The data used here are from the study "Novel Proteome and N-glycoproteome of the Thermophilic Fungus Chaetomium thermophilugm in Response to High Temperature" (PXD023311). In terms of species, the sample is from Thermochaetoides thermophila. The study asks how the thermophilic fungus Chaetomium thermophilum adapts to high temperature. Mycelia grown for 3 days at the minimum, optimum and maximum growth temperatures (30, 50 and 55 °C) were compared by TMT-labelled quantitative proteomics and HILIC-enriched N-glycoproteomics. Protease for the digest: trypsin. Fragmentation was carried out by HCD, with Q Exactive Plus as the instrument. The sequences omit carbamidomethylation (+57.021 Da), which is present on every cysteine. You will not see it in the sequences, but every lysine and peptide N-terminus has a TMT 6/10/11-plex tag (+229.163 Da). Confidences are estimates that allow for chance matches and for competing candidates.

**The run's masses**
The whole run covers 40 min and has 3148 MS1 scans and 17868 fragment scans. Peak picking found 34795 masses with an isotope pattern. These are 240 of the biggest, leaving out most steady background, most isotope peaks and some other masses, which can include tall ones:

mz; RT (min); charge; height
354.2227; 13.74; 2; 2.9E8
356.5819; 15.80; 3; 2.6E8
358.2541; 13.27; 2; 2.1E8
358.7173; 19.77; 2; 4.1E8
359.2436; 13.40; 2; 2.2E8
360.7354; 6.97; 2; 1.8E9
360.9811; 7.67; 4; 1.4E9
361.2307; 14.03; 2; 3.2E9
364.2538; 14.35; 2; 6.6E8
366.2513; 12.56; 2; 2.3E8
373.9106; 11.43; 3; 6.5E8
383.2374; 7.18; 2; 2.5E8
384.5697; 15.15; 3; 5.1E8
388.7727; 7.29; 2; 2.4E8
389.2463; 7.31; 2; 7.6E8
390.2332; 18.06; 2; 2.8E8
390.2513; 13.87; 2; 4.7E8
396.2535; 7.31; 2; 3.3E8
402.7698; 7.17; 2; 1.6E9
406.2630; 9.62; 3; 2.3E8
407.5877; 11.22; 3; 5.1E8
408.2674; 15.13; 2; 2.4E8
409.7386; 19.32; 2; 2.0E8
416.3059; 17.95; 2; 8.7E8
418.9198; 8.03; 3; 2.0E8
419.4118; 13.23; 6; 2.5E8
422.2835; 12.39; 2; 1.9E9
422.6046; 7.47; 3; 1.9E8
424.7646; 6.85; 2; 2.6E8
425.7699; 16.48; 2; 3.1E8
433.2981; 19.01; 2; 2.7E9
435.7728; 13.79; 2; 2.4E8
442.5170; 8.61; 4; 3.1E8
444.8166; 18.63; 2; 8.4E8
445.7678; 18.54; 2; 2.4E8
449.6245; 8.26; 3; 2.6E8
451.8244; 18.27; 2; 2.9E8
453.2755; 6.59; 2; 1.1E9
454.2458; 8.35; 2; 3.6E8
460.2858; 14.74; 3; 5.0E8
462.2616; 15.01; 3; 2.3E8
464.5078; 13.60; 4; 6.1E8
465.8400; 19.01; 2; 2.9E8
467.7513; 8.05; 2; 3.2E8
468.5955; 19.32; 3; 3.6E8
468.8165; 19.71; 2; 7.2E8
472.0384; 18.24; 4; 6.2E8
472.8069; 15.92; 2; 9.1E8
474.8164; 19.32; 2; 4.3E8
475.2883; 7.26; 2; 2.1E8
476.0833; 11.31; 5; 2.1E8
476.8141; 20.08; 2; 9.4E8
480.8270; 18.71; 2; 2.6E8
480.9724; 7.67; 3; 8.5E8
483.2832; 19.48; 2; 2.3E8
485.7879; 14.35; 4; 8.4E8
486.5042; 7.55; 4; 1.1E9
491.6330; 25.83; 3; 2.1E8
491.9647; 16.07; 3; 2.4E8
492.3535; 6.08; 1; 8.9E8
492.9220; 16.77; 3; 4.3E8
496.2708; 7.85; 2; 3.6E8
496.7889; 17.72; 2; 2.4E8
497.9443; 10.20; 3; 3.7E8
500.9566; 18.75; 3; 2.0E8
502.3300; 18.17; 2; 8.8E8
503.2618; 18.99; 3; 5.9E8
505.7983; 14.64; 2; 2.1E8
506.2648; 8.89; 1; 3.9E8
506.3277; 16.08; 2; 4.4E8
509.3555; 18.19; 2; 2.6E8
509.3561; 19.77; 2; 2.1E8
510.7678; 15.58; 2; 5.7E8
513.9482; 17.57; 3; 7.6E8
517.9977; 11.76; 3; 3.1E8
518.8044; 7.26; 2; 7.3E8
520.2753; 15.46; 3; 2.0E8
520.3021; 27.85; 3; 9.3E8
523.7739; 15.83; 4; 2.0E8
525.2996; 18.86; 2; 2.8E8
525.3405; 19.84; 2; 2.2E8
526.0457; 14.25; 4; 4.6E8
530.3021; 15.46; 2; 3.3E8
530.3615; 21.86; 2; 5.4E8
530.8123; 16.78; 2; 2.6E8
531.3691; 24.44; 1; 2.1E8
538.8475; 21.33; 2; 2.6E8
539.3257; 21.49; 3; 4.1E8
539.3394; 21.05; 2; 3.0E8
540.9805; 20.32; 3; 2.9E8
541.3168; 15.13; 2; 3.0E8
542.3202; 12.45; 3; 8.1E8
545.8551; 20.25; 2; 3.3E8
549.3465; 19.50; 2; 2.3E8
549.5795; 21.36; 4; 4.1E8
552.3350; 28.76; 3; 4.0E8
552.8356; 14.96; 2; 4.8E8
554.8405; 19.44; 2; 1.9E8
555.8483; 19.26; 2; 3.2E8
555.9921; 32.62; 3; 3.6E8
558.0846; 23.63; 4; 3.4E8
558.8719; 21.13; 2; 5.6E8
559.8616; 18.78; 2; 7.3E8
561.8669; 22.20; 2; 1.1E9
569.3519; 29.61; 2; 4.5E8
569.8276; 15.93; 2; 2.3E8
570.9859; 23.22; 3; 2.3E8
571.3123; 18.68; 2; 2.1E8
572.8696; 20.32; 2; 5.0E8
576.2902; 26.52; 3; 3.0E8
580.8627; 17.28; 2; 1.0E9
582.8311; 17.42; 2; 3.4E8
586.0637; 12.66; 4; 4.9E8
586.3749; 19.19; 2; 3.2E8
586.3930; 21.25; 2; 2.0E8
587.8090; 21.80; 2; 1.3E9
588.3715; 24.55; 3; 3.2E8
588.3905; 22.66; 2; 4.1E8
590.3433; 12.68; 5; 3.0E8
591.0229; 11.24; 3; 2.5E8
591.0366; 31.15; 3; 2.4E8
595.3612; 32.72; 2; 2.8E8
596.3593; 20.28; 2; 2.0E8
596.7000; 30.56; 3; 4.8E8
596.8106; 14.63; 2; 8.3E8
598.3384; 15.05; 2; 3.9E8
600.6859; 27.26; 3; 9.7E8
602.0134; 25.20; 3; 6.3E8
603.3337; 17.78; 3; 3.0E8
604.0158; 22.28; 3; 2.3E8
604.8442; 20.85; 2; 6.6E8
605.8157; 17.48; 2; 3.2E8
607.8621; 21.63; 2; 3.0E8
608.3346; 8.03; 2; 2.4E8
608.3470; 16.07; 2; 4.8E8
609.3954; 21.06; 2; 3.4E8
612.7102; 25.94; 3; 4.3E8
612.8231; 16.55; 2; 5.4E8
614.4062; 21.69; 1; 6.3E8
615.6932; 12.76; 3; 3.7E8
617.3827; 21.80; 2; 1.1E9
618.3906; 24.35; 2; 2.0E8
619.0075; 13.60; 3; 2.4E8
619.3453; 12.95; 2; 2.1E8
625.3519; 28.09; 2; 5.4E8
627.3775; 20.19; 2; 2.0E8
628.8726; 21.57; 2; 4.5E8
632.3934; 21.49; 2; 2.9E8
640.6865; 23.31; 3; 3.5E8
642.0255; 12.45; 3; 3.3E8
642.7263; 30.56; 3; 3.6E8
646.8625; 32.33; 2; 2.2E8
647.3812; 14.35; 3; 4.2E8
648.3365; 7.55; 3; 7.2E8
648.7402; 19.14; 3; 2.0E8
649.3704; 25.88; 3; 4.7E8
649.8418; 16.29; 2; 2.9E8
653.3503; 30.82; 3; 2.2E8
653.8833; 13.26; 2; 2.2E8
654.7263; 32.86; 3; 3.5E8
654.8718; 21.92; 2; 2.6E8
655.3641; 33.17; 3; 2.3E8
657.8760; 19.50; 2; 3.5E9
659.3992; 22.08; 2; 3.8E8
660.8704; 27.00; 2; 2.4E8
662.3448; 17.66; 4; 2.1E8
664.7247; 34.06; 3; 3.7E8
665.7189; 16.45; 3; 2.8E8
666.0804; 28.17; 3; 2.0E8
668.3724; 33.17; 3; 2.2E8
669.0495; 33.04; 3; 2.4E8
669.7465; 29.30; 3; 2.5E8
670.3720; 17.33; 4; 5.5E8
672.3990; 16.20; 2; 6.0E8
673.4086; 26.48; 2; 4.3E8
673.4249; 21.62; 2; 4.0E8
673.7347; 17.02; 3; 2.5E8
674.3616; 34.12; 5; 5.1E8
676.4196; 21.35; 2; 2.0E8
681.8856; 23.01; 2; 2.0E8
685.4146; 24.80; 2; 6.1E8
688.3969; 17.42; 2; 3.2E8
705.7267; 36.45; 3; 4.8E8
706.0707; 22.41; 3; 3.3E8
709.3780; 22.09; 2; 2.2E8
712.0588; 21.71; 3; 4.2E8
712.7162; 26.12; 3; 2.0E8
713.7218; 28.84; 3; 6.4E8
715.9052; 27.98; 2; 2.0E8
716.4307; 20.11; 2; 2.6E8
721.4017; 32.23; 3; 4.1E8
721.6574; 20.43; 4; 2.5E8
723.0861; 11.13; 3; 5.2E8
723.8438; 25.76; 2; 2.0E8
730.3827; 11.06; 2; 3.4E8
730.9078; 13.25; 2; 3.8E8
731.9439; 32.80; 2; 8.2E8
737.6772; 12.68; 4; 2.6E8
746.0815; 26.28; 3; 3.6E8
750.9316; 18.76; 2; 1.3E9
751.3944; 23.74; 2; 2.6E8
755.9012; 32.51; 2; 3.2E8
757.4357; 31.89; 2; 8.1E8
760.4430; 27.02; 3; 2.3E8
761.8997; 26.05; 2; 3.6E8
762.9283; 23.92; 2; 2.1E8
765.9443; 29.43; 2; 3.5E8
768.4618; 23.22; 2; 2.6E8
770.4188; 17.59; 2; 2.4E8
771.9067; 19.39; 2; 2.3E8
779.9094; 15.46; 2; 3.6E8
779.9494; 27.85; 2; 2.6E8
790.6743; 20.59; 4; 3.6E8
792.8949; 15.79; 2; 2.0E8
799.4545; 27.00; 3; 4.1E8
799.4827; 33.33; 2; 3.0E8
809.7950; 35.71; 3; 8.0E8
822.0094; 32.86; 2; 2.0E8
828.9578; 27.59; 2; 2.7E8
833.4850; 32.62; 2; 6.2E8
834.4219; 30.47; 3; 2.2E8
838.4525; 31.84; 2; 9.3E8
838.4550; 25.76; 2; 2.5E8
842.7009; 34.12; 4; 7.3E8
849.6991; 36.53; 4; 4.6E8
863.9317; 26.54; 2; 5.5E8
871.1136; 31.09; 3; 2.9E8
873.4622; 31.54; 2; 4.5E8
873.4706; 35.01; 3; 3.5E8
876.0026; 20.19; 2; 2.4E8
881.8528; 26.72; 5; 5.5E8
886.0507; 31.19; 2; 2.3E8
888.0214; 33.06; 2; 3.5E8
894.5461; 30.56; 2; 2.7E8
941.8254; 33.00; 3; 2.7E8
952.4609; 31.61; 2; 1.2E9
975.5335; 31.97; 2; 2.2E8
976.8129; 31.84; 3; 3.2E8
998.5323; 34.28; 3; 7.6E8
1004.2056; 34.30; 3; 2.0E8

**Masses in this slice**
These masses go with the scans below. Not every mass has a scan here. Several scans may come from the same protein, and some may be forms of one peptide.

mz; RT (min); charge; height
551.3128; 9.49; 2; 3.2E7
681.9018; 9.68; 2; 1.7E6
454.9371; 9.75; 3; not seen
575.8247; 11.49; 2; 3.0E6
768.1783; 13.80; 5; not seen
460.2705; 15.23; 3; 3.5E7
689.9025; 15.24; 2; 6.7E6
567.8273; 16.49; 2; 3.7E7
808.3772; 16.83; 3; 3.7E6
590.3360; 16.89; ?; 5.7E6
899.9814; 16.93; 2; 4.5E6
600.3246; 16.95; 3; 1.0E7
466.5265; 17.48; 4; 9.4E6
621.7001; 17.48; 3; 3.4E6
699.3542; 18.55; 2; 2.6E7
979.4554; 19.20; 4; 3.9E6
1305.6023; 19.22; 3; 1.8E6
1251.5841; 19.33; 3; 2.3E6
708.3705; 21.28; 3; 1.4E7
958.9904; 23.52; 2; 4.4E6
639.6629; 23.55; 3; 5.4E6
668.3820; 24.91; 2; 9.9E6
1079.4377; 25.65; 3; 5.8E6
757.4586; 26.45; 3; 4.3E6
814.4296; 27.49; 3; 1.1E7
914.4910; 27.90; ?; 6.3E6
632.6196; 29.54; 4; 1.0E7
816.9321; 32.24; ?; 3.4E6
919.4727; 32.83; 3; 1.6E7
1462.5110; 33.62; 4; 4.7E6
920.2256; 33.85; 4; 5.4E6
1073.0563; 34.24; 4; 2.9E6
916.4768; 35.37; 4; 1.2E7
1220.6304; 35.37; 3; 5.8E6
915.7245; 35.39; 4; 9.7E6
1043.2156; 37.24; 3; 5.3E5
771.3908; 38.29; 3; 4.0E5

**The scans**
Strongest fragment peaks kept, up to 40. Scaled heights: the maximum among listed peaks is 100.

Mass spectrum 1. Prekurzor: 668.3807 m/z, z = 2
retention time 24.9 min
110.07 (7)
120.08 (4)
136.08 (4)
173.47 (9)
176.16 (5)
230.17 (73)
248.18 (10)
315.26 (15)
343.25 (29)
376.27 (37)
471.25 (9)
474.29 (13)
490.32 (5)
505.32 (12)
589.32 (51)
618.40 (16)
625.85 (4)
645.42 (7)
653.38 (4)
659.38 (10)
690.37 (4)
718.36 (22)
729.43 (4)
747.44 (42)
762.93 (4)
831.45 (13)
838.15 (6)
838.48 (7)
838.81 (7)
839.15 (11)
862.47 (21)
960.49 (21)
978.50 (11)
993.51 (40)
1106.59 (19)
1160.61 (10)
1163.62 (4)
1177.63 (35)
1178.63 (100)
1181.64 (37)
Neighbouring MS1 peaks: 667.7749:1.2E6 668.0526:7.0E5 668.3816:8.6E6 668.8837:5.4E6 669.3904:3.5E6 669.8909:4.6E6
Match: LMDELEK
Est. probability: 99%
Peak identities:
- cleaved tag, 230.17
- b3, 589.32
- y4, 747.44
- y6, 993.51
- y1, 376.27
- b1, 343.25
- b4, 718.36
- b6, 960.49
- y5, 862.47
- y3, 618.40
- a1, 315.26
- b5, 831.45
- b2, 474.29
- y2, 505.32
- precursor-H2O^2, 659.38
- a4, 690.37
- y4-H2O, 729.43

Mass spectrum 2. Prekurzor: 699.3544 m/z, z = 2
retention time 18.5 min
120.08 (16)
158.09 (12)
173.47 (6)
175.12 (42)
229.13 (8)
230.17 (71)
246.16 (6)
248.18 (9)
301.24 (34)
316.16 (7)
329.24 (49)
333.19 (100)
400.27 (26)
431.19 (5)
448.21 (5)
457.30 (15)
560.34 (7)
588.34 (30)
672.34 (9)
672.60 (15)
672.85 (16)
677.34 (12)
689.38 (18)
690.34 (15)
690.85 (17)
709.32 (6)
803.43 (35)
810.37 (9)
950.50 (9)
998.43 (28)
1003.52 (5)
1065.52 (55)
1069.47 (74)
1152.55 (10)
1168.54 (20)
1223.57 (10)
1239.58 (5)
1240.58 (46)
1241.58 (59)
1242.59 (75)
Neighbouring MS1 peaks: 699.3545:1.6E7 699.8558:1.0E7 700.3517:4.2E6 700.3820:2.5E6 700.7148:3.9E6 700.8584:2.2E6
Match: VAGMTNFDSAR
Est. probability: 99%
Peak identities:
- y3, 333.19
- y10, 1069.47
- cleaved tag, 230.17
- b8, 1065.52
- b1, 329.24
- y1, 175.12
- b6, 803.43
- a1, 301.24
- b4, 588.34
- y9, 998.43
- b2, 400.27
- b5, 689.38
- precursor-NH3^2, 690.85
- immonium F, 120.08
- b3, 457.30
- precursor-H2O^2, 690.34
- y1-NH3, 158.09
- b9, 1152.55
- y7, 810.37
- b7, 950.50
- y2-NH3, 229.13
- y3-NH3, 316.16
- a4, 560.34
- y6, 709.32
- y2, 246.16
- y4-NH3, 431.19
- y4, 448.21

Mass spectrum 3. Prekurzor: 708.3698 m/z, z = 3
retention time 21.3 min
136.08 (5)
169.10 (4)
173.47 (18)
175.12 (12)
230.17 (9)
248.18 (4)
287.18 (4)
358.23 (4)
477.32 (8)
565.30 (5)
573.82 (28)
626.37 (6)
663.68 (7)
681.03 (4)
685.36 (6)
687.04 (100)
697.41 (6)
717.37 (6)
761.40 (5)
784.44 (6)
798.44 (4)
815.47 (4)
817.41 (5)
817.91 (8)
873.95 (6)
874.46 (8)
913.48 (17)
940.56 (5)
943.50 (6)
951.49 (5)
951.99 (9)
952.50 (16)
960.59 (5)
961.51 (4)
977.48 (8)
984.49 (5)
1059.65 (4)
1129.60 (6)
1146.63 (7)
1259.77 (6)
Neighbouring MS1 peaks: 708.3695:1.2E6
Match: M[+15.9949]LAEASEPAYLEEIRR
Est. probability: 99%
Peak identities:
- precursor-CH4SO^3, 687.04
- y9^2, 573.82
- b7-CH4SO, 913.48
- y1, 175.12
- cleaved tag, 230.17
- y15^2 isotope, 874.46
- y14^2 isotope, 817.91
- b7, 977.48
- y9, 1146.63
- y9-NH3, 1129.60
- b6-CH4SO, 784.44
- y12^2, 717.37
- b5-CH4SO, 697.41
- b4-CH4SO, 626.37
- y5-NH3, 685.36
- y15^2, 873.95
- immonium Y, 136.08
- b5, 761.40
- y9-NH3^2, 565.30
- y14^2, 817.41
- y6-NH3, 798.44
- y6, 815.47
- y7-NH3, 961.51
- y4^2, 287.18

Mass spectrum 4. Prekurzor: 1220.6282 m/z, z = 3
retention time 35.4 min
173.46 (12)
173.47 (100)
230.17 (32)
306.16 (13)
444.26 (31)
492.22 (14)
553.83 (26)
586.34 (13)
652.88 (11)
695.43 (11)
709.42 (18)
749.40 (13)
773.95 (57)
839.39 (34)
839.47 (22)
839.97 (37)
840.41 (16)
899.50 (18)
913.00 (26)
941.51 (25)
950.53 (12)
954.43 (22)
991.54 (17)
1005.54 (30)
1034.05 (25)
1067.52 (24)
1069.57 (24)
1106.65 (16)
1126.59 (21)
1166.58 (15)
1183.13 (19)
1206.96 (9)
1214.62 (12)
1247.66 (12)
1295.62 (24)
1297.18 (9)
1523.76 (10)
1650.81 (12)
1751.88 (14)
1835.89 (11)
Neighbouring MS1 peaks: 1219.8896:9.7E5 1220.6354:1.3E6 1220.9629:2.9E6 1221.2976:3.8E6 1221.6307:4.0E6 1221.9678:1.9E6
Match: VDAAYKPTLEMFGQGANIEVIDTFVGEMR
Est. probability: 99%
Peak identities:
- b10^2, 773.95
- b11^2 isotope, 839.97
- cleaved tag, 230.17
- b2, 444.26
- b14^2, 1005.54
- b12^2, 913.00
- b6^2, 553.83
- b15^2, 1034.05
- b13^2, 941.51
- y11, 1295.62
- b16^2, 1069.57
- y9, 1067.52
- b11^2, 839.47
- y8, 954.43
- b17^2, 1126.59
- b18^2, 1183.13
- b9^2, 709.42
- b6, 1106.65
- y10, 1166.58
- y4, 492.22
- y2, 306.16
- b4, 586.34
- b5, 749.40
- precursor-H2O^3, 1214.62
- y15, 1650.81
- b19^2, 1247.66
- y17, 1835.89
- b8^2, 652.88
- b20^2, 1297.18

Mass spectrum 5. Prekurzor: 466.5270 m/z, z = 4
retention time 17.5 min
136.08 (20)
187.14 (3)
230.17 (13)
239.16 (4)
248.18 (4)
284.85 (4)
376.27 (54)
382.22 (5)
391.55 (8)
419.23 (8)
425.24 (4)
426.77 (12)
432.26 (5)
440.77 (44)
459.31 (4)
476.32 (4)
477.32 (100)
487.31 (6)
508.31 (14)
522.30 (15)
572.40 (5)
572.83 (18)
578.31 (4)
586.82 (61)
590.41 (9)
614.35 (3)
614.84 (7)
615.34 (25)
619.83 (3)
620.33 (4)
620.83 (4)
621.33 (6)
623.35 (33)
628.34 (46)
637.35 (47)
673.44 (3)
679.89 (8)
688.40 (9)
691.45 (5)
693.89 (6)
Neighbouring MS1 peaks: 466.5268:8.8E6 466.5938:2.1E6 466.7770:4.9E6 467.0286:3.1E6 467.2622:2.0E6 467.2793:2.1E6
Match: FLRPHYETLTK
Est. probability: 99%
Peak identities:
- y2, 477.32
- b7^2, 586.82
- y1, 376.27
- b8^2, 637.35
- b8-H2O^2, 628.34
- b5^2, 440.77
- immonium Y, 136.08
- b6^2, 522.30
- cleaved tag, 230.17
- y3, 590.41
- b7^3, 391.55
- b9^2, 693.89
- y3-H2O, 572.40
- y4, 691.45
- b5-NH3^2, 432.26
- b8^3, 425.24
- y2^2, 239.16
- y2-H2O, 459.31
- b7-NH3^2, 578.31
- y4-H2O, 673.44

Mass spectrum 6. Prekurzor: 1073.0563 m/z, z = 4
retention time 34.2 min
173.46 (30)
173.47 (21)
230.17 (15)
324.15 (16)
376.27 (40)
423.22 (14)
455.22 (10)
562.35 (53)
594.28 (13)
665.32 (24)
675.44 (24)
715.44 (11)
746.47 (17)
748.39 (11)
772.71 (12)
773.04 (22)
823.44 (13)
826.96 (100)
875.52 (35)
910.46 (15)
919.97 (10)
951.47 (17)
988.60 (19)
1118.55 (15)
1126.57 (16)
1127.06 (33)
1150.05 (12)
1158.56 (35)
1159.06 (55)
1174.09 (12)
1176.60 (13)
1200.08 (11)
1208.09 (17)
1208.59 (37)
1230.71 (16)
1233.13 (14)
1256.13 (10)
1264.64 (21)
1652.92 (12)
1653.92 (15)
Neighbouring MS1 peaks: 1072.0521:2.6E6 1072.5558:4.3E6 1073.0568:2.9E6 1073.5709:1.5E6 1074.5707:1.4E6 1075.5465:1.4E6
Match: unassigned

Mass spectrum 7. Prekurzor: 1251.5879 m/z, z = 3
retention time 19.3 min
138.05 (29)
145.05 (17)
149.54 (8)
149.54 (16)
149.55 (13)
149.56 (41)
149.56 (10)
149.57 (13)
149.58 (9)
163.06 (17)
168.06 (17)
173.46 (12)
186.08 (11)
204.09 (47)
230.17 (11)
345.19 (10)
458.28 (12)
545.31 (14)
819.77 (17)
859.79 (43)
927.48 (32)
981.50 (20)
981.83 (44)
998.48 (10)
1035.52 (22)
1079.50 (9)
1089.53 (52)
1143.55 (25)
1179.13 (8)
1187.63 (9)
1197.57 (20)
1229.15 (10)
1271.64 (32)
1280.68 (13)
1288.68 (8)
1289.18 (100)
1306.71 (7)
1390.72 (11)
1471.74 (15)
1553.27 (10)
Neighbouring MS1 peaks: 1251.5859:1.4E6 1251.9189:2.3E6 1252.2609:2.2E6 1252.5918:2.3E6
Match: DLSPIWSQDTRPTN[+1378.4757]ASK
Est. probability: 90%
Peak identities:
- Y1^2, 1289.18
- Y5^3, 1089.53
- ox HexNAc, 204.09
- Y3^3 isotope, 981.83
- Y1^3, 859.79
- b9, 1271.64
- Y2^3, 927.48
- ox HexNAc fragment, 138.05
- Y4^3, 1035.52
- Y3^3, 981.50
- ox HexNAc-2H2O, 168.06
- Y3^2, 1471.74
- b3, 545.31
- b2, 458.28
- ox HexNAc-H2O, 186.08
- cleaved tag, 230.17
- Y2^2, 1390.72
- b1, 345.19
- Y0^2, 1187.63

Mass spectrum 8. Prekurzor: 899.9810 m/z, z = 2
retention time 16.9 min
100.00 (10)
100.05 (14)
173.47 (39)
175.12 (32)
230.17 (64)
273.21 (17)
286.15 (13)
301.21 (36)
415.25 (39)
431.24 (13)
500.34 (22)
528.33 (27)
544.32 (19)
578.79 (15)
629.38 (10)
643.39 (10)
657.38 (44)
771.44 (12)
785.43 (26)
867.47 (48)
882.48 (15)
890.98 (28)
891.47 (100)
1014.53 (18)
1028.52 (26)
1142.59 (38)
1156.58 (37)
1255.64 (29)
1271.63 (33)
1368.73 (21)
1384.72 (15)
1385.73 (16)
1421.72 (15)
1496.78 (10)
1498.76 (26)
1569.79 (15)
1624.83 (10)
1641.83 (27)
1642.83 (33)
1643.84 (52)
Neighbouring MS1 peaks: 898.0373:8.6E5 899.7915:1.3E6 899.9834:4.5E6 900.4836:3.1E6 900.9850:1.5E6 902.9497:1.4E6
Match: ANLEQDQQVLQQR
Est. probability: 99%
Peak identities:
- precursor-NH3^2, 891.47
- cleaved tag, 230.17
- b4, 657.38
- b2, 415.25
- y9, 1142.59
- b8, 1156.58
- b1, 301.21
- y10, 1271.63
- y1, 175.12
- b9, 1255.64
- precursor-H2O^2, 890.98
- b3, 528.33
- b7, 1028.52
- y12, 1498.76
- b5, 785.43
- a3, 500.34
- b10, 1368.73
- y4, 544.32
- y8, 1014.53
- a1, 273.21
- y11 isotope, 1385.73
- y7-NH3, 882.48
- y11, 1384.72
- y2-NH3, 286.15
- y3, 431.24
- y6, 771.44
- y5, 643.39
- b11, 1496.78
- a4, 629.38

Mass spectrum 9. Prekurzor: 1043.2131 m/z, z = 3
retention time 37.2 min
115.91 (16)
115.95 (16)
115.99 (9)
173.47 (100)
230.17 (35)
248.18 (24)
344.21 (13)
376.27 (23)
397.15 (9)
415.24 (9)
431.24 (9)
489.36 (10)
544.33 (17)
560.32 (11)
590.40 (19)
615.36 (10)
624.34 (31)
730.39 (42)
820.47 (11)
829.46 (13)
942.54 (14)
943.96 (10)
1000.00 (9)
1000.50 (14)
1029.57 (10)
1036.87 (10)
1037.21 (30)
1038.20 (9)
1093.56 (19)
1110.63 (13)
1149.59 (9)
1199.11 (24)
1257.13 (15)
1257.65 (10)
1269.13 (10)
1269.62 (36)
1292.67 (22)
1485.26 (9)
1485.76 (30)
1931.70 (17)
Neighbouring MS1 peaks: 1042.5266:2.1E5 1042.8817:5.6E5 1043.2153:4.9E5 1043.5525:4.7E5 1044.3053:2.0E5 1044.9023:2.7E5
Match: NSLADVLSVIGMTFSDEERQDTLK as its M+1 isotope
Est. probability: 90%
Competing matches: NSLADVLSVIGMTFSDEERQ[+0.9840]DTLK (10%)
The 1 Da shift has two readings: isotope or deamidation.
Peak identities (top candidate):
- b5, 730.39
- b21^2 isotope, 1269.62
- cleaved tag, 230.17
- y8^2, 624.34
- precursor-NH3^3, 1037.21
- y1, 376.27
- y3, 590.40
- b3, 544.33
- b7, 942.54
- y15^2 isotope, 1000.50
- b6, 829.46
- b1, 344.21
- b9-H2O, 1110.63
- b8, 1029.57
- b21^2, 1269.13
- b4, 615.36
- y2, 489.36
- precursor-H2O^3, 1036.87
- y15^2, 1000.00
- b2, 431.24
- y18^2, 1149.59

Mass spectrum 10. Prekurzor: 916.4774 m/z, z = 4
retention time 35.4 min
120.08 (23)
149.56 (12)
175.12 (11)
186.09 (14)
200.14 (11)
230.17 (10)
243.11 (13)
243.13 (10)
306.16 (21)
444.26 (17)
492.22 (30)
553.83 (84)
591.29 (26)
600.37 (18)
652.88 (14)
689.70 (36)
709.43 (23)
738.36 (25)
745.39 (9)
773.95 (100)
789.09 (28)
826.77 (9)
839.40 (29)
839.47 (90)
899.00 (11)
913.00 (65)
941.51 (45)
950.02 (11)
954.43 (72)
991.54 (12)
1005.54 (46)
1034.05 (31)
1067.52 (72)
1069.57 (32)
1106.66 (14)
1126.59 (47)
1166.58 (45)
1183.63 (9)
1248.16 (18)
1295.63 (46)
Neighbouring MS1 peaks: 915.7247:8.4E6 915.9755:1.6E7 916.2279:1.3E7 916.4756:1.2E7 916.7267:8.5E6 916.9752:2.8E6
Match: VDAAYKPTLEMFGQGANIEVIDTFVGEMR as its M+3 isotope
Est. probability: 98%
Peak identities:
- b10^2, 773.95
- b11^2, 839.47
- b6^2, 553.83
- y8, 954.43
- y9, 1067.52
- b12^2, 913.00
- b17^2, 1126.59
- b14^2, 1005.54
- y11, 1295.63
- y10, 1166.58
- b13^2, 941.51
- b16^2, 1069.57
- b15^2, 1034.05
- y4, 492.22
- y7, 839.40
- y5, 591.29
- y6, 738.36
- b9^2, 709.43
- immonium F, 120.08
- y2, 306.16
- b2, 444.26
- b8^2, 652.88
- int. GQ, 186.09
- b6, 1106.66
- int. GQG, 243.11
- y1, 175.12
- int. LE, 243.13
- cleaved tag, 230.17

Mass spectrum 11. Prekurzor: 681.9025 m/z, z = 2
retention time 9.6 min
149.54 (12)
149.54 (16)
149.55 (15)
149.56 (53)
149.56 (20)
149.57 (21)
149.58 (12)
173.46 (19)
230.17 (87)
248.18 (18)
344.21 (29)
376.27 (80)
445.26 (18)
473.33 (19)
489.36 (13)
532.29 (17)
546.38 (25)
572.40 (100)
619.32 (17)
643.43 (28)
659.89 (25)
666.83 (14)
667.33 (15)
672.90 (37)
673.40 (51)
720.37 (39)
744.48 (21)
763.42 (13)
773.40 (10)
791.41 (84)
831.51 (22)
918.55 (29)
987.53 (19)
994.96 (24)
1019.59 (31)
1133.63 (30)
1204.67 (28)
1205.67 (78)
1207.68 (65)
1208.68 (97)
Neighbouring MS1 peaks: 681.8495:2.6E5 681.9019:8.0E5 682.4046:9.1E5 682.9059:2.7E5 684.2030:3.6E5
Match: NTSSTAPVK
Est. probability: 99%
Peak identities:
- y3, 572.40
- cleaved tag, 230.17
- b6, 791.41
- y1, 376.27
- precursor-H2O^2 isotope, 673.40
- b5, 720.37
- precursor-H2O^2, 672.90
- y8, 1019.59
- b1, 344.21
- y7, 918.55
- y4, 643.43
- y6, 831.51
- y5, 744.48
- b8, 987.53
- b2, 445.26
- b3, 532.29
- b4, 619.32
- a6, 763.42
- b6-H2O, 773.40

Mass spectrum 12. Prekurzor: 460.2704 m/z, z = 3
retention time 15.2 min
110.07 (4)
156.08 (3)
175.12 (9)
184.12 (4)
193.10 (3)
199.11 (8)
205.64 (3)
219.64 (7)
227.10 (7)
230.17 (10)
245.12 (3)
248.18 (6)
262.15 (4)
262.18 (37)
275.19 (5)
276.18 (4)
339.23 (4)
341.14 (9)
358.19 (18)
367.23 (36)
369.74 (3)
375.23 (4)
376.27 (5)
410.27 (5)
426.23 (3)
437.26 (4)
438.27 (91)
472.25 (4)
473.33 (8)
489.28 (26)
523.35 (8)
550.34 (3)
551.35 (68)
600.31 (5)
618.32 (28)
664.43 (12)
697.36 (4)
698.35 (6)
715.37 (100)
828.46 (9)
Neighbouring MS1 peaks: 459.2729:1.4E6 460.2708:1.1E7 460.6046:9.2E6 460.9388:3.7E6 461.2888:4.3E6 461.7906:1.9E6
Match: HAILPENLSR
Est. probability: 99%
Peak identities:
- y6, 715.37
- b2, 438.27
- b3, 551.35
- b1, 367.23
- y5, 618.32
- y4, 489.28
- y6^2, 358.19
- b4, 664.43
- cleaved tag, 230.17
- y7, 828.46
- y1, 175.12
- int. PEN, 341.14
- a3, 523.35
- int. PE-CO, 199.11
- int. PE, 227.10
- b2^2, 219.64
- y6-NH3, 698.35
- y5-H2O, 600.31
- a2, 410.27
- y4-NH3, 472.25
- y2, 262.15
- b1^2, 184.12
- immonium H, 110.07
- b3^2, 276.18
- y3, 375.23
- y6-H2O, 697.36
- a1, 339.23
- y2-NH3, 245.12

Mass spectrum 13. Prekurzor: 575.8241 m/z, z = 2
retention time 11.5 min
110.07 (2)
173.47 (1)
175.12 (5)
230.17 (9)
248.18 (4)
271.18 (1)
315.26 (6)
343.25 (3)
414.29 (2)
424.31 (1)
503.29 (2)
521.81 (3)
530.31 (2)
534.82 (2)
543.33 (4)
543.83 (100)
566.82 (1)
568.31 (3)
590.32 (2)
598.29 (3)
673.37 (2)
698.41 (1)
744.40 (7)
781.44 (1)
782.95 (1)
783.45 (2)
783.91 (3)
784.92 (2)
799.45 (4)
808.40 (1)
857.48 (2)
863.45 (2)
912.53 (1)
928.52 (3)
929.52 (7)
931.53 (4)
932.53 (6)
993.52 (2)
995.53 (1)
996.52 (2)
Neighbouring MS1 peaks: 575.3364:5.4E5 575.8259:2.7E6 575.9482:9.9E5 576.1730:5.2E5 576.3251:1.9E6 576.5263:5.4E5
Match: IAM[+15.9949]SGGTIR
Est. probability: 99%
Peak identities:
- precursor-CH4SO^2, 543.83
- cleaved tag, 230.17
- y8-CH4SO, 744.40
- a1, 315.26
- y1, 175.12
- b7-CH4SO, 799.45
- b1, 343.25
- b7, 863.45
- b2, 414.29
- y6, 590.32
- y5, 503.29
- y8, 808.40
- precursor-H2O^2, 566.82
- y2-NH3, 271.18
- b8-CH4SO, 912.53

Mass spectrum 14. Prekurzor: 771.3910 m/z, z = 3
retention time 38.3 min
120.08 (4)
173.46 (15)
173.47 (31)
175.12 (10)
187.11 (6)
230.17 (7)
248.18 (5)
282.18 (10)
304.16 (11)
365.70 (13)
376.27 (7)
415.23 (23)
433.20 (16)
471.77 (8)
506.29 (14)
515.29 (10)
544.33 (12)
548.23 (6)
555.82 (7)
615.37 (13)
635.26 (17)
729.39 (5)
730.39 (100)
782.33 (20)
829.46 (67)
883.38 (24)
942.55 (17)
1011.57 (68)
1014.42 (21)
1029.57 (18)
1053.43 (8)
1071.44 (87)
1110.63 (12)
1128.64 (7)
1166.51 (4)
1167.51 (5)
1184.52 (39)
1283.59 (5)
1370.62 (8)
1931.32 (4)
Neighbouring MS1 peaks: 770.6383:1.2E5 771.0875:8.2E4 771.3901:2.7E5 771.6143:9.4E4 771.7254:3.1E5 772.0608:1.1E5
Match: NSLADVLSVIGMTFSDEER
Est. probability: 99%
Peak identities:
- b5, 730.39
- y9, 1071.44
- b8-H2O, 1011.57
- b6, 829.46
- y10, 1184.52
- y7, 883.38
- y8, 1014.42
- y6, 782.33
- b8, 1029.57
- b7, 942.55
- y5, 635.26
- y3, 433.20
- b4, 615.37
- b9-H2O, 1110.63
- b3, 544.33
- y2, 304.16
- y1, 175.12
- y12, 1370.62
- y9-H2O, 1053.43
- cleaved tag, 230.17
- b9, 1128.64
- y4, 548.23
- int. SV, 187.11
- y11, 1283.59
- y10-NH3, 1167.51
- immonium F, 120.08
- y10-H2O, 1166.51

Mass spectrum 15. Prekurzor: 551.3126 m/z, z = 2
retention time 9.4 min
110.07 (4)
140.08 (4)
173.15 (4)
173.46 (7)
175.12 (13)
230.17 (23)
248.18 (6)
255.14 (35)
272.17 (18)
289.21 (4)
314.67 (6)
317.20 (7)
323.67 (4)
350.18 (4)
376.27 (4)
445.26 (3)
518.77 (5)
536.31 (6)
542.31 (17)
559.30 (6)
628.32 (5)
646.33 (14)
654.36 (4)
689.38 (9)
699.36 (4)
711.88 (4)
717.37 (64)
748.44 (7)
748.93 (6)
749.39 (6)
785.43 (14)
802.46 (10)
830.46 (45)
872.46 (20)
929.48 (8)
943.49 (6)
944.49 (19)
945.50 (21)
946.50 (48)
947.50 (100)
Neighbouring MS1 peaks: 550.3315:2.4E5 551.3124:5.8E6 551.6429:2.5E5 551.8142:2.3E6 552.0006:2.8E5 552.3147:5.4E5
Match: SGANSAIPR
Est. probability: 99%
Peak identities:
- b6, 717.37
- b7, 830.46
- y2-NH3, 255.14
- cleaved tag, 230.17
- y2, 272.17
- precursor-H2O^2, 542.31
- b5, 646.33
- y8, 785.43
- y1, 175.12
- a7, 802.46
- a6, 689.38
- b1, 317.20
- b4, 559.30
- b5-H2O, 628.32
- a1, 289.21
- b6-H2O, 699.36
- b3, 445.26

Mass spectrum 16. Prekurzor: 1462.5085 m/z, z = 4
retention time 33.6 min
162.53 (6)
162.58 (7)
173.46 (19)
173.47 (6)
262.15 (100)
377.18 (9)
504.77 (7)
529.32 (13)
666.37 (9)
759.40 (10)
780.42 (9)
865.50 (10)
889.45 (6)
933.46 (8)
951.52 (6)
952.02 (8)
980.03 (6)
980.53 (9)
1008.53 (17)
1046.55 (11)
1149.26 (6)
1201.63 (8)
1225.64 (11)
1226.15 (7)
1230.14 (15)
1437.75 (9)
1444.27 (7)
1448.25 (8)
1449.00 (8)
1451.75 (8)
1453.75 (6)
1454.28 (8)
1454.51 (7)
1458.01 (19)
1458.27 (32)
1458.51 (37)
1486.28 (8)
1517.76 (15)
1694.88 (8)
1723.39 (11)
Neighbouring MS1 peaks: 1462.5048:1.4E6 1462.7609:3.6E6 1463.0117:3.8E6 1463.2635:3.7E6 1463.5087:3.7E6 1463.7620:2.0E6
Match: none found

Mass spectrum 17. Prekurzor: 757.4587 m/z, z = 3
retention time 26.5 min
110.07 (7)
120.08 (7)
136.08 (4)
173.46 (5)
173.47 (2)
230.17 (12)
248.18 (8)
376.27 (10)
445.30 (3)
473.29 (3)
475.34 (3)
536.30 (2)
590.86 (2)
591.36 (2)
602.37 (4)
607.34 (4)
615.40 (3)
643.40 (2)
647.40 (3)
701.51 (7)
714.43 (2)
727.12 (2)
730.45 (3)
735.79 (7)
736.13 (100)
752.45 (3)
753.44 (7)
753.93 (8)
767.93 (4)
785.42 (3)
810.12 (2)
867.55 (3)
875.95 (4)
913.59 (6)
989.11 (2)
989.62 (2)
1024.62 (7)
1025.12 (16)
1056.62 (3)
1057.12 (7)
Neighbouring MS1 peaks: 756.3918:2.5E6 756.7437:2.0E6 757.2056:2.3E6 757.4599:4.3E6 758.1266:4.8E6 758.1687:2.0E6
Match: SGVGIAAM[+15.9949]GVLRPDLIVK
Est. probability: 90%
Peak identities:
- precursor-CH4SO^3, 736.13
- cleaved tag, 230.17
- y1, 376.27
- y4, 701.51
- y6, 913.59
- y2, 475.34
- a5, 615.40
- a3, 445.30
- b3, 473.29
- b5, 643.40
- b6, 714.43

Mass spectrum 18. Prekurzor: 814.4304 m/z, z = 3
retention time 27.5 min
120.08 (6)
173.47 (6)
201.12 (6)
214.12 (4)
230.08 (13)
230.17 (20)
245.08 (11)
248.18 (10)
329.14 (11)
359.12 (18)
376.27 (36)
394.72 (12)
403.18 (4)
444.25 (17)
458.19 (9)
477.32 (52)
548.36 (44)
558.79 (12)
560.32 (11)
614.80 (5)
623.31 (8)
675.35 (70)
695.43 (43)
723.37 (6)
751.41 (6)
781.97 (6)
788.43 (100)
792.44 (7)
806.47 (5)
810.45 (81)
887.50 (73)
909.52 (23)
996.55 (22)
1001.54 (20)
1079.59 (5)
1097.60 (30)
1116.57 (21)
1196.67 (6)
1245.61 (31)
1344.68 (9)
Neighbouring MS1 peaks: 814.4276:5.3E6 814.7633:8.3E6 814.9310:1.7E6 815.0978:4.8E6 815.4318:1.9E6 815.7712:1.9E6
Match: SGSVDIVNDEVTSVDFATK
Est. probability: 99%
Peak identities:
- b6, 788.43
- y5, 810.45
- b7, 887.50
- b5, 675.35
- y2, 477.32
- y3, 548.36
- y4, 695.43
- y1, 376.27
- b10, 1245.61
- y8, 1097.60
- y6, 909.52
- y7, 996.55
- b9, 1116.57
- cleaved tag, 230.17
- b8, 1001.54
- int. NDE, 359.12
- int. ND, 230.08
- int. VND, 329.14
- int. DE, 245.08
- b4, 560.32
- int. VNDE, 458.19
- b11, 1344.68
- y5-H2O, 792.44
- int. VT, 201.12
- immonium F, 120.08
- y9, 1196.67
- y8-H2O, 1079.59
- int. TSVD, 403.18
- int. VN, 214.12

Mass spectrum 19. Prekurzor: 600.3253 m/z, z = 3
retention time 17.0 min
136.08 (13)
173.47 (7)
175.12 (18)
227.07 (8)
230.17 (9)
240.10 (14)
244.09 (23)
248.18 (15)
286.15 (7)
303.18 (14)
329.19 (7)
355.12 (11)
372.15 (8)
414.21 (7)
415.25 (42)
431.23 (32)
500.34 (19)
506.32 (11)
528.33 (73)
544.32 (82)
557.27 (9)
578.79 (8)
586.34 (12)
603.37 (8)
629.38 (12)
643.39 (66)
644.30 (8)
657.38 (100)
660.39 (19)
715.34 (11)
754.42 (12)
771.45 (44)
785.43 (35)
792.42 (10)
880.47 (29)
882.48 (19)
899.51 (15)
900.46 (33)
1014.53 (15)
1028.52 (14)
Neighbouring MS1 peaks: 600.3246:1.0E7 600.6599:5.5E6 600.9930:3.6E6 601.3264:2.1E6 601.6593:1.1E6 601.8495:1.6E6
The same neutral mass as scan 8, in a different charge state and at about the same time. Recurring here: scan 8's b5, b7, y1, y3, y4, y5, y6 and y8.
Match: ANLEQDQQVLQQR
Est. probability: 99%
Peak identities:
- b4, 657.38
- y4, 544.32
- b3, 528.33
- y5, 643.39
- y6, 771.45
- b2, 415.25
- b5, 785.43
- b6, 900.46
- y3, 431.23
- int. QD, 244.09
- y7-NH3, 882.48
- a3, 500.34
- y1, 175.12
- y7, 899.51
- y8, 1014.53
- y2, 303.18
- b7, 1028.52
- y6-NH3, 754.42
- a4, 629.38
- cleaved tag, 230.17
- int. QDQ, 372.15
- y2-NH3, 286.15
- y3-NH3, 414.21

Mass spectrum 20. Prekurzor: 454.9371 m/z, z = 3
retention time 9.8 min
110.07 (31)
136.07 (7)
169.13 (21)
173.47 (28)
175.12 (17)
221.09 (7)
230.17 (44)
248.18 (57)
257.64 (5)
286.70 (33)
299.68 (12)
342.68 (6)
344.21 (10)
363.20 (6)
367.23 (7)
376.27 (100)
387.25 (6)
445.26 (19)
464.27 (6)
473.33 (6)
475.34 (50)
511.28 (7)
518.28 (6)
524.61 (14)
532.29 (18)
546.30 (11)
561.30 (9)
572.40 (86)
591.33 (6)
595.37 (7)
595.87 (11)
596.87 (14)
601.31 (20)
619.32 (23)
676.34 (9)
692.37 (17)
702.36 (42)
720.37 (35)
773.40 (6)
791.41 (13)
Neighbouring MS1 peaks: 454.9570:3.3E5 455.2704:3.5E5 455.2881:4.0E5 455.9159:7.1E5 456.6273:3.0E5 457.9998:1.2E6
The same neutral mass as scan 11, in a different charge state and at about the same time. The peaks in common include scan 11's b1, b2, b3, b4, b5, b6, y1 and y3.
Match: NTSSTAPVK
Est. probability: 99%
Peak identities:
- y1, 376.27
- y3, 572.40
- y2, 475.34
- cleaved tag, 230.17
- b5-H2O, 702.36
- b5, 720.37
- y3^2, 286.70
- b4, 619.32
- b4-H2O, 601.31
- b2, 445.26
- b3, 532.29
- a5, 692.37
- b6, 791.41
- b1, 344.21
- a4, 591.33
- b6-H2O, 773.40

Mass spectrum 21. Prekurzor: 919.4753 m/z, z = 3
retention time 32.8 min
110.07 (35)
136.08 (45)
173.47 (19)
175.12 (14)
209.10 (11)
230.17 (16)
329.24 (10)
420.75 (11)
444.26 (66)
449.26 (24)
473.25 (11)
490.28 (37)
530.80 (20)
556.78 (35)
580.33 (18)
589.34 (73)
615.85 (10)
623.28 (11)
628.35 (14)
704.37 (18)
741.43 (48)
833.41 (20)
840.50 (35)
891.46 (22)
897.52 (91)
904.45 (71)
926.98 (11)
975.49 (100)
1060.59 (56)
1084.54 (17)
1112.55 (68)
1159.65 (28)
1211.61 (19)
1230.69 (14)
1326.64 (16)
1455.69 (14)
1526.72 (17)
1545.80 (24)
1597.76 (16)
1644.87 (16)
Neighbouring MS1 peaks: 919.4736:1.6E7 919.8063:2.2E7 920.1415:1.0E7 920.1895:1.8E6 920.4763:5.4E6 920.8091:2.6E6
Match: VDPSLVGYVAAEDVHAAEDVPAFR
Est. probability: 99%
Peak identities:
- y9, 975.49
- b7, 897.52
- y5, 589.34
- y8, 904.45
- y10, 1112.55
- b2, 444.26
- b8, 1060.59
- b5, 741.43
- immonium Y, 136.08
- y4, 490.28
- immonium H, 110.07
- b6, 840.50
- y10^2, 556.78
- b9, 1159.65
- b13, 1545.80
- b15^2, 891.46
- y7, 833.41
- y11, 1211.61
- y6, 704.37
- b19^2, 1084.54
- y14, 1526.72
- b14, 1644.87
- y12, 1326.64
- y15, 1597.76
- cleaved tag, 230.17
- b4, 628.35
- y13, 1455.69
- b10, 1230.69
- y1, 175.12
- int. HA, 209.10
- y4-NH3, 473.25
- b16^2, 926.98
- b1, 329.24

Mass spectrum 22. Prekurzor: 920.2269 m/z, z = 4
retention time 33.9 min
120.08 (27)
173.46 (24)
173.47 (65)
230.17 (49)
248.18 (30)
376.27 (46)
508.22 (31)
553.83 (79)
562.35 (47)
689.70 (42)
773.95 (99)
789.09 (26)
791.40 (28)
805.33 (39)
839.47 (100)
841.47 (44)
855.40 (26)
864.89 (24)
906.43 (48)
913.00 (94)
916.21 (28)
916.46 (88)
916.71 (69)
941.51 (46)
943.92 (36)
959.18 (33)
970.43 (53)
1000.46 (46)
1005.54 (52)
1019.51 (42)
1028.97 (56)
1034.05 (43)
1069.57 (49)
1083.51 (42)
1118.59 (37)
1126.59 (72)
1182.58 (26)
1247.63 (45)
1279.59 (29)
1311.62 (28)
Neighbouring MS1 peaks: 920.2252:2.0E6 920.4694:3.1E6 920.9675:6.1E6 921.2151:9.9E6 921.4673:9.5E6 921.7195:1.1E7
Match: VDAAYKPTLEMFGQGANIEVIDTFVGEM[+15.9949]R as its M+2 isotope
Est. probability: 99%
Peak identities:
- b11^2, 839.47
- b10^2, 773.95
- b12^2, 913.00
- b6^2, 553.83
- b17^2, 1126.59
- y8, 970.43
- b14^2, 1005.54
- cleaved tag, 230.17
- b16^2, 1069.57
- y8-CH4SO, 906.43
- b13^2, 941.51
- b15^2, 1034.05
- y9, 1083.51
- y9-CH4SO, 1019.51
- y10-CH4SO, 1118.59
- y4, 508.22
- y11, 1311.62
- y7-CH4SO, 791.40
- immonium F, 120.08
- y7, 855.40
- y10, 1182.58

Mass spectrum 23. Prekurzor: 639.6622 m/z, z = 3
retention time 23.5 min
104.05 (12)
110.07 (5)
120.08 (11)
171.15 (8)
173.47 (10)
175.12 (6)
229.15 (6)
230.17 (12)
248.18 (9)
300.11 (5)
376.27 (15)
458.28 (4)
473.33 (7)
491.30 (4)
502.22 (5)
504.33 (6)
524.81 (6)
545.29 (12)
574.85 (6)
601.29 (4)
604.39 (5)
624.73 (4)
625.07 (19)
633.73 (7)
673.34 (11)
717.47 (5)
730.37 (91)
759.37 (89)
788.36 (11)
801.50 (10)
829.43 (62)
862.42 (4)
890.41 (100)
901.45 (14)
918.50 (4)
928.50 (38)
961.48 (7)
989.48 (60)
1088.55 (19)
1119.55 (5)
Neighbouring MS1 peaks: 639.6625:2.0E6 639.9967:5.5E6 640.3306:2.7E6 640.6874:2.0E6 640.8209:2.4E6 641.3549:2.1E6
Match: VEEGDMVVVGQCRPL
Est. probability: 99%
Peak identities:
- b6, 890.41
- y6, 730.37
- b5, 759.37
- y7, 829.43
- b7, 989.48
- y8, 928.50
- b8, 1088.55
- y4, 545.29
- cleaved tag, 230.17
- immonium M, 104.05
- y5, 673.34
- a7, 961.48
- y2, 229.15
- int. GQCR, 502.22
- b2, 458.28
- a6, 862.42

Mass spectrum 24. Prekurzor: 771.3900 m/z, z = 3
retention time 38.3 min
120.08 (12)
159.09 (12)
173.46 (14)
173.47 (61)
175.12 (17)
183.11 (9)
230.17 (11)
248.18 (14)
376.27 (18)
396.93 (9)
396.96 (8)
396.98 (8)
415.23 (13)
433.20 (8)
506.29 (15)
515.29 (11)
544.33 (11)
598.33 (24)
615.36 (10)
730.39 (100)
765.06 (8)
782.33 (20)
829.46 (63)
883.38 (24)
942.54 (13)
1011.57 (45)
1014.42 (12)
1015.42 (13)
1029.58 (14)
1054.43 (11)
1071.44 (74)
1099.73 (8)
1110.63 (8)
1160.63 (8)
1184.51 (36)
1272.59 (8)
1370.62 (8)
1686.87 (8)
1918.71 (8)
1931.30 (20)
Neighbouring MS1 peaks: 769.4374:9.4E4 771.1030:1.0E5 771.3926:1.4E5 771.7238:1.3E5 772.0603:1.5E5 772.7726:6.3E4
Same precursor as scan 14 and at about the same time. The peaks in common include that scan's y1, y3, y6, y7, y8, y9, y10 and y12.
Match: NSLADVLSVIGMTFSDEER
Est. probability: 99%
Peak identities:
- b5, 730.39
- y9, 1071.44
- b6, 829.46
- b8-H2O, 1011.57
- y10, 1184.51
- y7, 883.38
- y6, 782.33
- y1, 175.12
- b8, 1029.58
- b7, 942.54
- y8 isotope, 1015.42
- y8, 1014.42
- immonium F, 120.08
- cleaved tag, 230.17
- b3, 544.33
- b4, 615.36
- b9-H2O, 1110.63
- y3, 433.20
- y12, 1370.62

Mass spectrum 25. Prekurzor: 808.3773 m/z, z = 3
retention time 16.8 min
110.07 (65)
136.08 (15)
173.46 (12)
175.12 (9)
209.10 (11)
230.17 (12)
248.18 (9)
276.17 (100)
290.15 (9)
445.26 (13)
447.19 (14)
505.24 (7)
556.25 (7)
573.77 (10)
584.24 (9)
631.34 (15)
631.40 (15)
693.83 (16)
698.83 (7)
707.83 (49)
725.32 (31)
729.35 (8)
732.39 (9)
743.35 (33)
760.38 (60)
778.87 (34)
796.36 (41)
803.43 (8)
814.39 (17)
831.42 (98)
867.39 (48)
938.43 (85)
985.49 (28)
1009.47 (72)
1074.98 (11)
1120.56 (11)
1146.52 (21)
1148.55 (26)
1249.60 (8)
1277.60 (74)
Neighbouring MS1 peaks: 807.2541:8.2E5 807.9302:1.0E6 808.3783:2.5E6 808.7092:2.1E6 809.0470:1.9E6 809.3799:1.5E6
Match: SQWEAPGYEHAAAAGYGGDTR
Est. probability: 99%
Peak identities:
- y2, 276.17
- b5, 831.42
- y10, 938.43
- b9, 1277.60
- y11, 1009.47
- immonium H, 110.07
- b4, 760.38
- b10^2, 707.83
- y9, 867.39
- y8, 796.36
- b12^2, 778.87
- b11^2, 743.35
- y7, 725.32
- b7, 985.49
- b8, 1148.55
- y12, 1146.52
- b13^2, 814.39
- immonium Y, 136.08
- b3, 631.34
- int. PGYE, 447.19
- b2, 445.26
- cleaved tag, 230.17
- int. HA, 209.10
- a8, 1120.56
- y12^2, 573.77
- y1, 175.12
- int. PGYEH, 584.24
- a4, 732.39
- a5, 803.43
- a9, 1249.60
- y5, 505.24
- b10-H2O^2, 698.83

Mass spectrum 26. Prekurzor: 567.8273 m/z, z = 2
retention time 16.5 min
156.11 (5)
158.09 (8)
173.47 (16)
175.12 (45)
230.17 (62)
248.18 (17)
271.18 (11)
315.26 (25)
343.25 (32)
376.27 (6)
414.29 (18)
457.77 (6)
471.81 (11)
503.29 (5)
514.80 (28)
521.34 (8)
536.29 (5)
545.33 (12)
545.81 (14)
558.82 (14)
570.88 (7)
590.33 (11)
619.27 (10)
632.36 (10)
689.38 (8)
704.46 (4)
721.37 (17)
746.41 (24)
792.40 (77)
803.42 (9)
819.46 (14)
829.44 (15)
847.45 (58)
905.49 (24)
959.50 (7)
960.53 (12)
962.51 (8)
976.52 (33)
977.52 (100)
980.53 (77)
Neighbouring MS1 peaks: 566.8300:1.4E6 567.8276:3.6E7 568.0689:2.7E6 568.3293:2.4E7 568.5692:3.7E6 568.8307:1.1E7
Relative to scan 13, this peptide measures about 15.99 Da lighter. The peaks in common include scan 13's b1, b2, y1, y5 and y6. Moved by the same mass: that scan's b7 to 847.45, y8 to 792.40.
Match: IAMSGGTIR
Est. probability: 99%
Peak identities:
- y8, 792.40
- cleaved tag, 230.17
- b7, 847.45
- y1, 175.12
- b1, 343.25
- a1, 315.26
- b6, 746.41
- b2, 414.29
- y7, 721.37
- b7-H2O, 829.44
- precursor-H2O^2, 558.82
- a7, 819.46
- b3, 545.33
- b8, 960.53
- y2-NH3, 271.18
- y6, 590.33
- b4, 632.36
- b5, 689.38
- y1-NH3, 158.09
- y5, 503.29

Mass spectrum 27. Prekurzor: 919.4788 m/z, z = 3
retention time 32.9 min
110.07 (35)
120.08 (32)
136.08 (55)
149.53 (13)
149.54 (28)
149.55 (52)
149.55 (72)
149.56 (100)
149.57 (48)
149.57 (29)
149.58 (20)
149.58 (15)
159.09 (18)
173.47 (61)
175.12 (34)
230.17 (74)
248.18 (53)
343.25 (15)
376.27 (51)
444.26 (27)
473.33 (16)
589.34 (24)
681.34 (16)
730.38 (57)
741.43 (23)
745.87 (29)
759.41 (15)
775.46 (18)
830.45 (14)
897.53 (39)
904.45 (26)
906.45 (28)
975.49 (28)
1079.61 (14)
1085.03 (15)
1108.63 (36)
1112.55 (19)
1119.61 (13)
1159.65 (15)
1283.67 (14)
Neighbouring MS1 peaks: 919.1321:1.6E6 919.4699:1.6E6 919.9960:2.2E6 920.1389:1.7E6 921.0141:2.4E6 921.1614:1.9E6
The same precursor as scan 21 and at about the same time. Shared peaks include scan 21's b5, b7, b9, y1, y5, y8, y9 and y10.
Match: VDPSLVGYVAAEDVHAAEDVPAFR
Est. probability: 90%
Peak identities:
- cleaved tag, 230.17
- immonium Y, 136.08
- b7, 897.53
- immonium H, 110.07
- y1, 175.12
- immonium F, 120.08
- y9, 975.49
- b2, 444.26
- y8, 904.45
- y5, 589.34
- b5, 741.43
- y10, 1112.55
- b9, 1159.65

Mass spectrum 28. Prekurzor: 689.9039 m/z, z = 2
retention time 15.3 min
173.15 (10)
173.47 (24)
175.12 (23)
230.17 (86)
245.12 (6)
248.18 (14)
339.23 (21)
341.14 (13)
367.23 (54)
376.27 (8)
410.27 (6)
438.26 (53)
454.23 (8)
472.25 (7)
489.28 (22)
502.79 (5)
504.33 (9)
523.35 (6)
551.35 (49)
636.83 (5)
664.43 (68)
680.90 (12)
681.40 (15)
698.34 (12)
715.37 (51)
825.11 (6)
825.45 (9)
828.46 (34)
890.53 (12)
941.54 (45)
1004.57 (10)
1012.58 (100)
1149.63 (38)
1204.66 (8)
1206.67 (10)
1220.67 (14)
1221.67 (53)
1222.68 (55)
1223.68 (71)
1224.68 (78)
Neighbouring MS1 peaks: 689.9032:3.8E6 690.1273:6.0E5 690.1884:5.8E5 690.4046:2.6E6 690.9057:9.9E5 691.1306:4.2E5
Same neutral mass as scan 12, in a different charge state and at about the same time. Shared peaks include scan 12's b1, b2, b3, b4, y1, y4, y6 and y7.
Match: HAILPENLSR
Est. probability: 99%
Peak identities:
- y9, 1012.58
- cleaved tag, 230.17
- b4, 664.43
- b1, 367.23
- b2, 438.26
- y6, 715.37
- b3, 551.35
- y8, 941.54
- y7, 828.46
- y1, 175.12
- y4, 489.28
- a1, 339.23
- precursor-H2O^2 isotope, 681.40
- int. PEN, 341.14
- precursor-H2O^2, 680.90
- y6-NH3, 698.34
- b6, 890.53
- b7, 1004.57
- int. LPEN, 454.23
- y4-NH3, 472.25
- y2-NH3, 245.12
- a2, 410.27
- a3, 523.35
- b7^2, 502.79

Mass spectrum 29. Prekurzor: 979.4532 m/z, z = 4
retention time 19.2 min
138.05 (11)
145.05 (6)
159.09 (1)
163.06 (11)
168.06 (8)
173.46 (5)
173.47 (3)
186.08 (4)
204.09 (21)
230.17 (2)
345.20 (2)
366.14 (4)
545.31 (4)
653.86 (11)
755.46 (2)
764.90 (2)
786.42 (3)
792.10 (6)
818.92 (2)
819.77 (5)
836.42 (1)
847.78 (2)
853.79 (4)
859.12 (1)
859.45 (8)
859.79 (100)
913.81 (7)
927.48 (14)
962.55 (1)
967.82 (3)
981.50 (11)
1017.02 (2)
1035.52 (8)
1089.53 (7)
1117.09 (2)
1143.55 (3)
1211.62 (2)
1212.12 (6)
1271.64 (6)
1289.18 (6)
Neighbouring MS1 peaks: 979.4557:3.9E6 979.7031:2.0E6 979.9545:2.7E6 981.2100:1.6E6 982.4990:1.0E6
Match: DLSPIWSQDTRPTN[+1540.5285]ASK
Est. probability: 90%
Peak identities:
- Y1^3, 859.79
- ox HexNAc, 204.09
- Y2^3, 927.48
- ox HexNAc fragment, 138.05
- Y3^3, 981.50
- Y4^3, 1035.52
- ox HexNAc-2H2O, 168.06
- Y5^3, 1089.53
- Y0^3, 792.10
- b9, 1271.64
- Y1^2, 1289.18
- ox HexNAc-H2O, 186.08
- b3, 545.31
- ox HexHexNAc, 366.14
- cleaved tag, 230.17
- b1, 345.20
- b11^2, 764.90
- immonium W, 159.09

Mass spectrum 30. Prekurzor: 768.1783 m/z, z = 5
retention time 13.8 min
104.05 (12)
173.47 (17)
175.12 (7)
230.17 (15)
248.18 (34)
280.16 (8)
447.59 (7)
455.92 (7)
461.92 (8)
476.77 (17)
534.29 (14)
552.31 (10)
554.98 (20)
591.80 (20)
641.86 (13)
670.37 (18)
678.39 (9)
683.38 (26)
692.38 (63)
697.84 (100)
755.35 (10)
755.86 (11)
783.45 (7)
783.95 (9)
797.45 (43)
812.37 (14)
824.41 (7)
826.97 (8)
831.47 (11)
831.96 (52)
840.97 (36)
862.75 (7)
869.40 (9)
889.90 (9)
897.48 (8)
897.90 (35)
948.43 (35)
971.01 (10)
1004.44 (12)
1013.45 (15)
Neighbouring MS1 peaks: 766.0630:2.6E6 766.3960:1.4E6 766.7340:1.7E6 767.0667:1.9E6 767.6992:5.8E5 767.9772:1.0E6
Match: unknown

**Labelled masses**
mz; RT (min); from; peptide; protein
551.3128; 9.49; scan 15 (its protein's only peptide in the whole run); SGANSAIPR; Uncharacterized protein (G0RYE4) (rests on one peptide)
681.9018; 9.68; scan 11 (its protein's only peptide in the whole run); NTSSTAPVK; SH3 domain-containing protein (G0RZY1) (rests on one peptide)
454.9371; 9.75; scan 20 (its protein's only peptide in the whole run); NTSSTAPVK; SH3 domain-containing protein (G0RZY1) (rests on one peptide)
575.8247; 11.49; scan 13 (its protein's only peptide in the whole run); IAM[+15.9949]SGGTIR; NEDD8-conjugating enzyme UBC12 (G0SDG2) (rests on one peptide)
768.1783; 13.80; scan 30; unassigned; -
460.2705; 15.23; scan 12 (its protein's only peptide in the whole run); HAILPENLSR; Serine hydrolase-like protein (G0S7J3) (rests on one peptide)
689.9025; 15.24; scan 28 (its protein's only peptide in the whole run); HAILPENLSR; Serine hydrolase-like protein (G0S7J3) (rests on one peptide)
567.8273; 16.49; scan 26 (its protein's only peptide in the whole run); IAMSGGTIR; NEDD8-conjugating enzyme UBC12 (G0SDG2) (rests on one peptide)
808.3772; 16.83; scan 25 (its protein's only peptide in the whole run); SQWEAPGYEHAAAAGYGGDTR; WW domain-containing protein (G0SI52) (rests on one peptide)
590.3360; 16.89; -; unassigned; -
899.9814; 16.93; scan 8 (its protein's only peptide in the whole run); ANLEQDQQVLQQR; Structural maintenance of chromosomes protein (G0S6B9) (rests on one peptide)
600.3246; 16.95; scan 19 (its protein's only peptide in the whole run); ANLEQDQQVLQQR; Structural maintenance of chromosomes protein (G0S6B9) (rests on one peptide)
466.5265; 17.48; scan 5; FLRPHYETLTK; 26S proteasome regulatory subunit RPN1 (G0S5K9)
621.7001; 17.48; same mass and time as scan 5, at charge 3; FLRPHYETLTK; 26S proteasome regulatory subunit RPN1 (G0S5K9)
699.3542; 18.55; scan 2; VAGMTNFDSAR; 26S proteasome regulatory subunit RPN1 (G0S5K9)
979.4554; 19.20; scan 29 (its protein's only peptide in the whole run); DLSPIWSQDTRPTN[+1540.5285]ASK; Tyrosinase copper-binding domain-containing protein (G0S9S6) (rests on one peptide)
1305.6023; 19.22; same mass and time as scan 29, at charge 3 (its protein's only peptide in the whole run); DLSPIWSQDTRPTN[+1540.5285]ASK; Tyrosinase copper-binding domain-containing protein (G0S9S6) (rests on one peptide)
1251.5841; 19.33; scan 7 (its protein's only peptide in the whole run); DLSPIWSQDTRPTN[+1378.4757]ASK; Tyrosinase copper-binding domain-containing protein (G0S9S6) (rests on one peptide)
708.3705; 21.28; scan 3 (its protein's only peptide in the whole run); M[+15.9949]LAEASEPAYLEEIRR; Nuclear segregation protein (Bfr1)-like protein (G0S3P7) (rests on one peptide)
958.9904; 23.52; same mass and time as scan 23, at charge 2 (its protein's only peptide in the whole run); VEEGDMVVVGQCRPL; 40S ribosomal protein S11-like protein (G0SF00) (rests on one peptide)
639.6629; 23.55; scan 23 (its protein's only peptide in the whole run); VEEGDMVVVGQCRPL; 40S ribosomal protein S11-like protein (G0SF00) (rests on one peptide)
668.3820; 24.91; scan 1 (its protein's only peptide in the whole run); LMDELEK; GET1 (rests on one peptide)
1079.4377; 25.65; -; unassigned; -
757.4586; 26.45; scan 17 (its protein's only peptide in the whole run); SGVGIAAM[+15.9949]GVLRPDLIVK; V-type proton ATPase proteolipid subunit (G0SGM1) (rests on one peptide)
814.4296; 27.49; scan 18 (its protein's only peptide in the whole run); SGSVDIVNDEVTSVDFATK; Putative 2 iron, 2 sulfur cluster binding protein (G0S9X8) (rests on one peptide)
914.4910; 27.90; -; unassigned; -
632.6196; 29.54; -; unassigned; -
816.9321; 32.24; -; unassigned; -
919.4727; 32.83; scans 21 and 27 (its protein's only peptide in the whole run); VDPSLVGYVAAEDVHAAEDVPAFR; MoaB/Mog domain-containing protein (G0S6E0) (rests on one peptide)
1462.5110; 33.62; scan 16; unassigned; -
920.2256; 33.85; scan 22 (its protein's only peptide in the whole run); VDAAYKPTLEMFGQGANIEVIDTFVGEM[+15.9949]R as its M+2 isotope; N-acetyltransferase-like protein (G0SC02) (rests on one peptide)
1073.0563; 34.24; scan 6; unassigned; -
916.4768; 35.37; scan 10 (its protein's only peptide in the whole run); VDAAYKPTLEMFGQGANIEVIDTFVGEMR as its M+3 isotope; N-acetyltransferase-like protein (G0SC02) (rests on one peptide)
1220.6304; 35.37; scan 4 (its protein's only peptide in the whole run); VDAAYKPTLEMFGQGANIEVIDTFVGEMR; N-acetyltransferase-like protein (G0SC02) (rests on one peptide)
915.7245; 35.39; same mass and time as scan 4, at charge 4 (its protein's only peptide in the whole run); VDAAYKPTLEMFGQGANIEVIDTFVGEMR; N-acetyltransferase-like protein (G0SC02) (rests on one peptide)
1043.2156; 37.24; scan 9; NSLADVLSVIGMTFSDEERQDTLK as its M+1 isotope; 26S proteasome regulatory subunit RPN1 (G0S5K9)
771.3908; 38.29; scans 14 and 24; NSLADVLSVIGMTFSDEER; 26S proteasome regulatory subunit RPN1 (G0S5K9)

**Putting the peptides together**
- Scans 2, 5, 9, 14 and 24: 4 peptides of 26S proteasome regulatory subunit RPN1 (CTHT_0033320, G0S5K9, Chaetomium thermophilum). These scans cover residues 102-112, 124-147 and 363-373 of its 902 residues.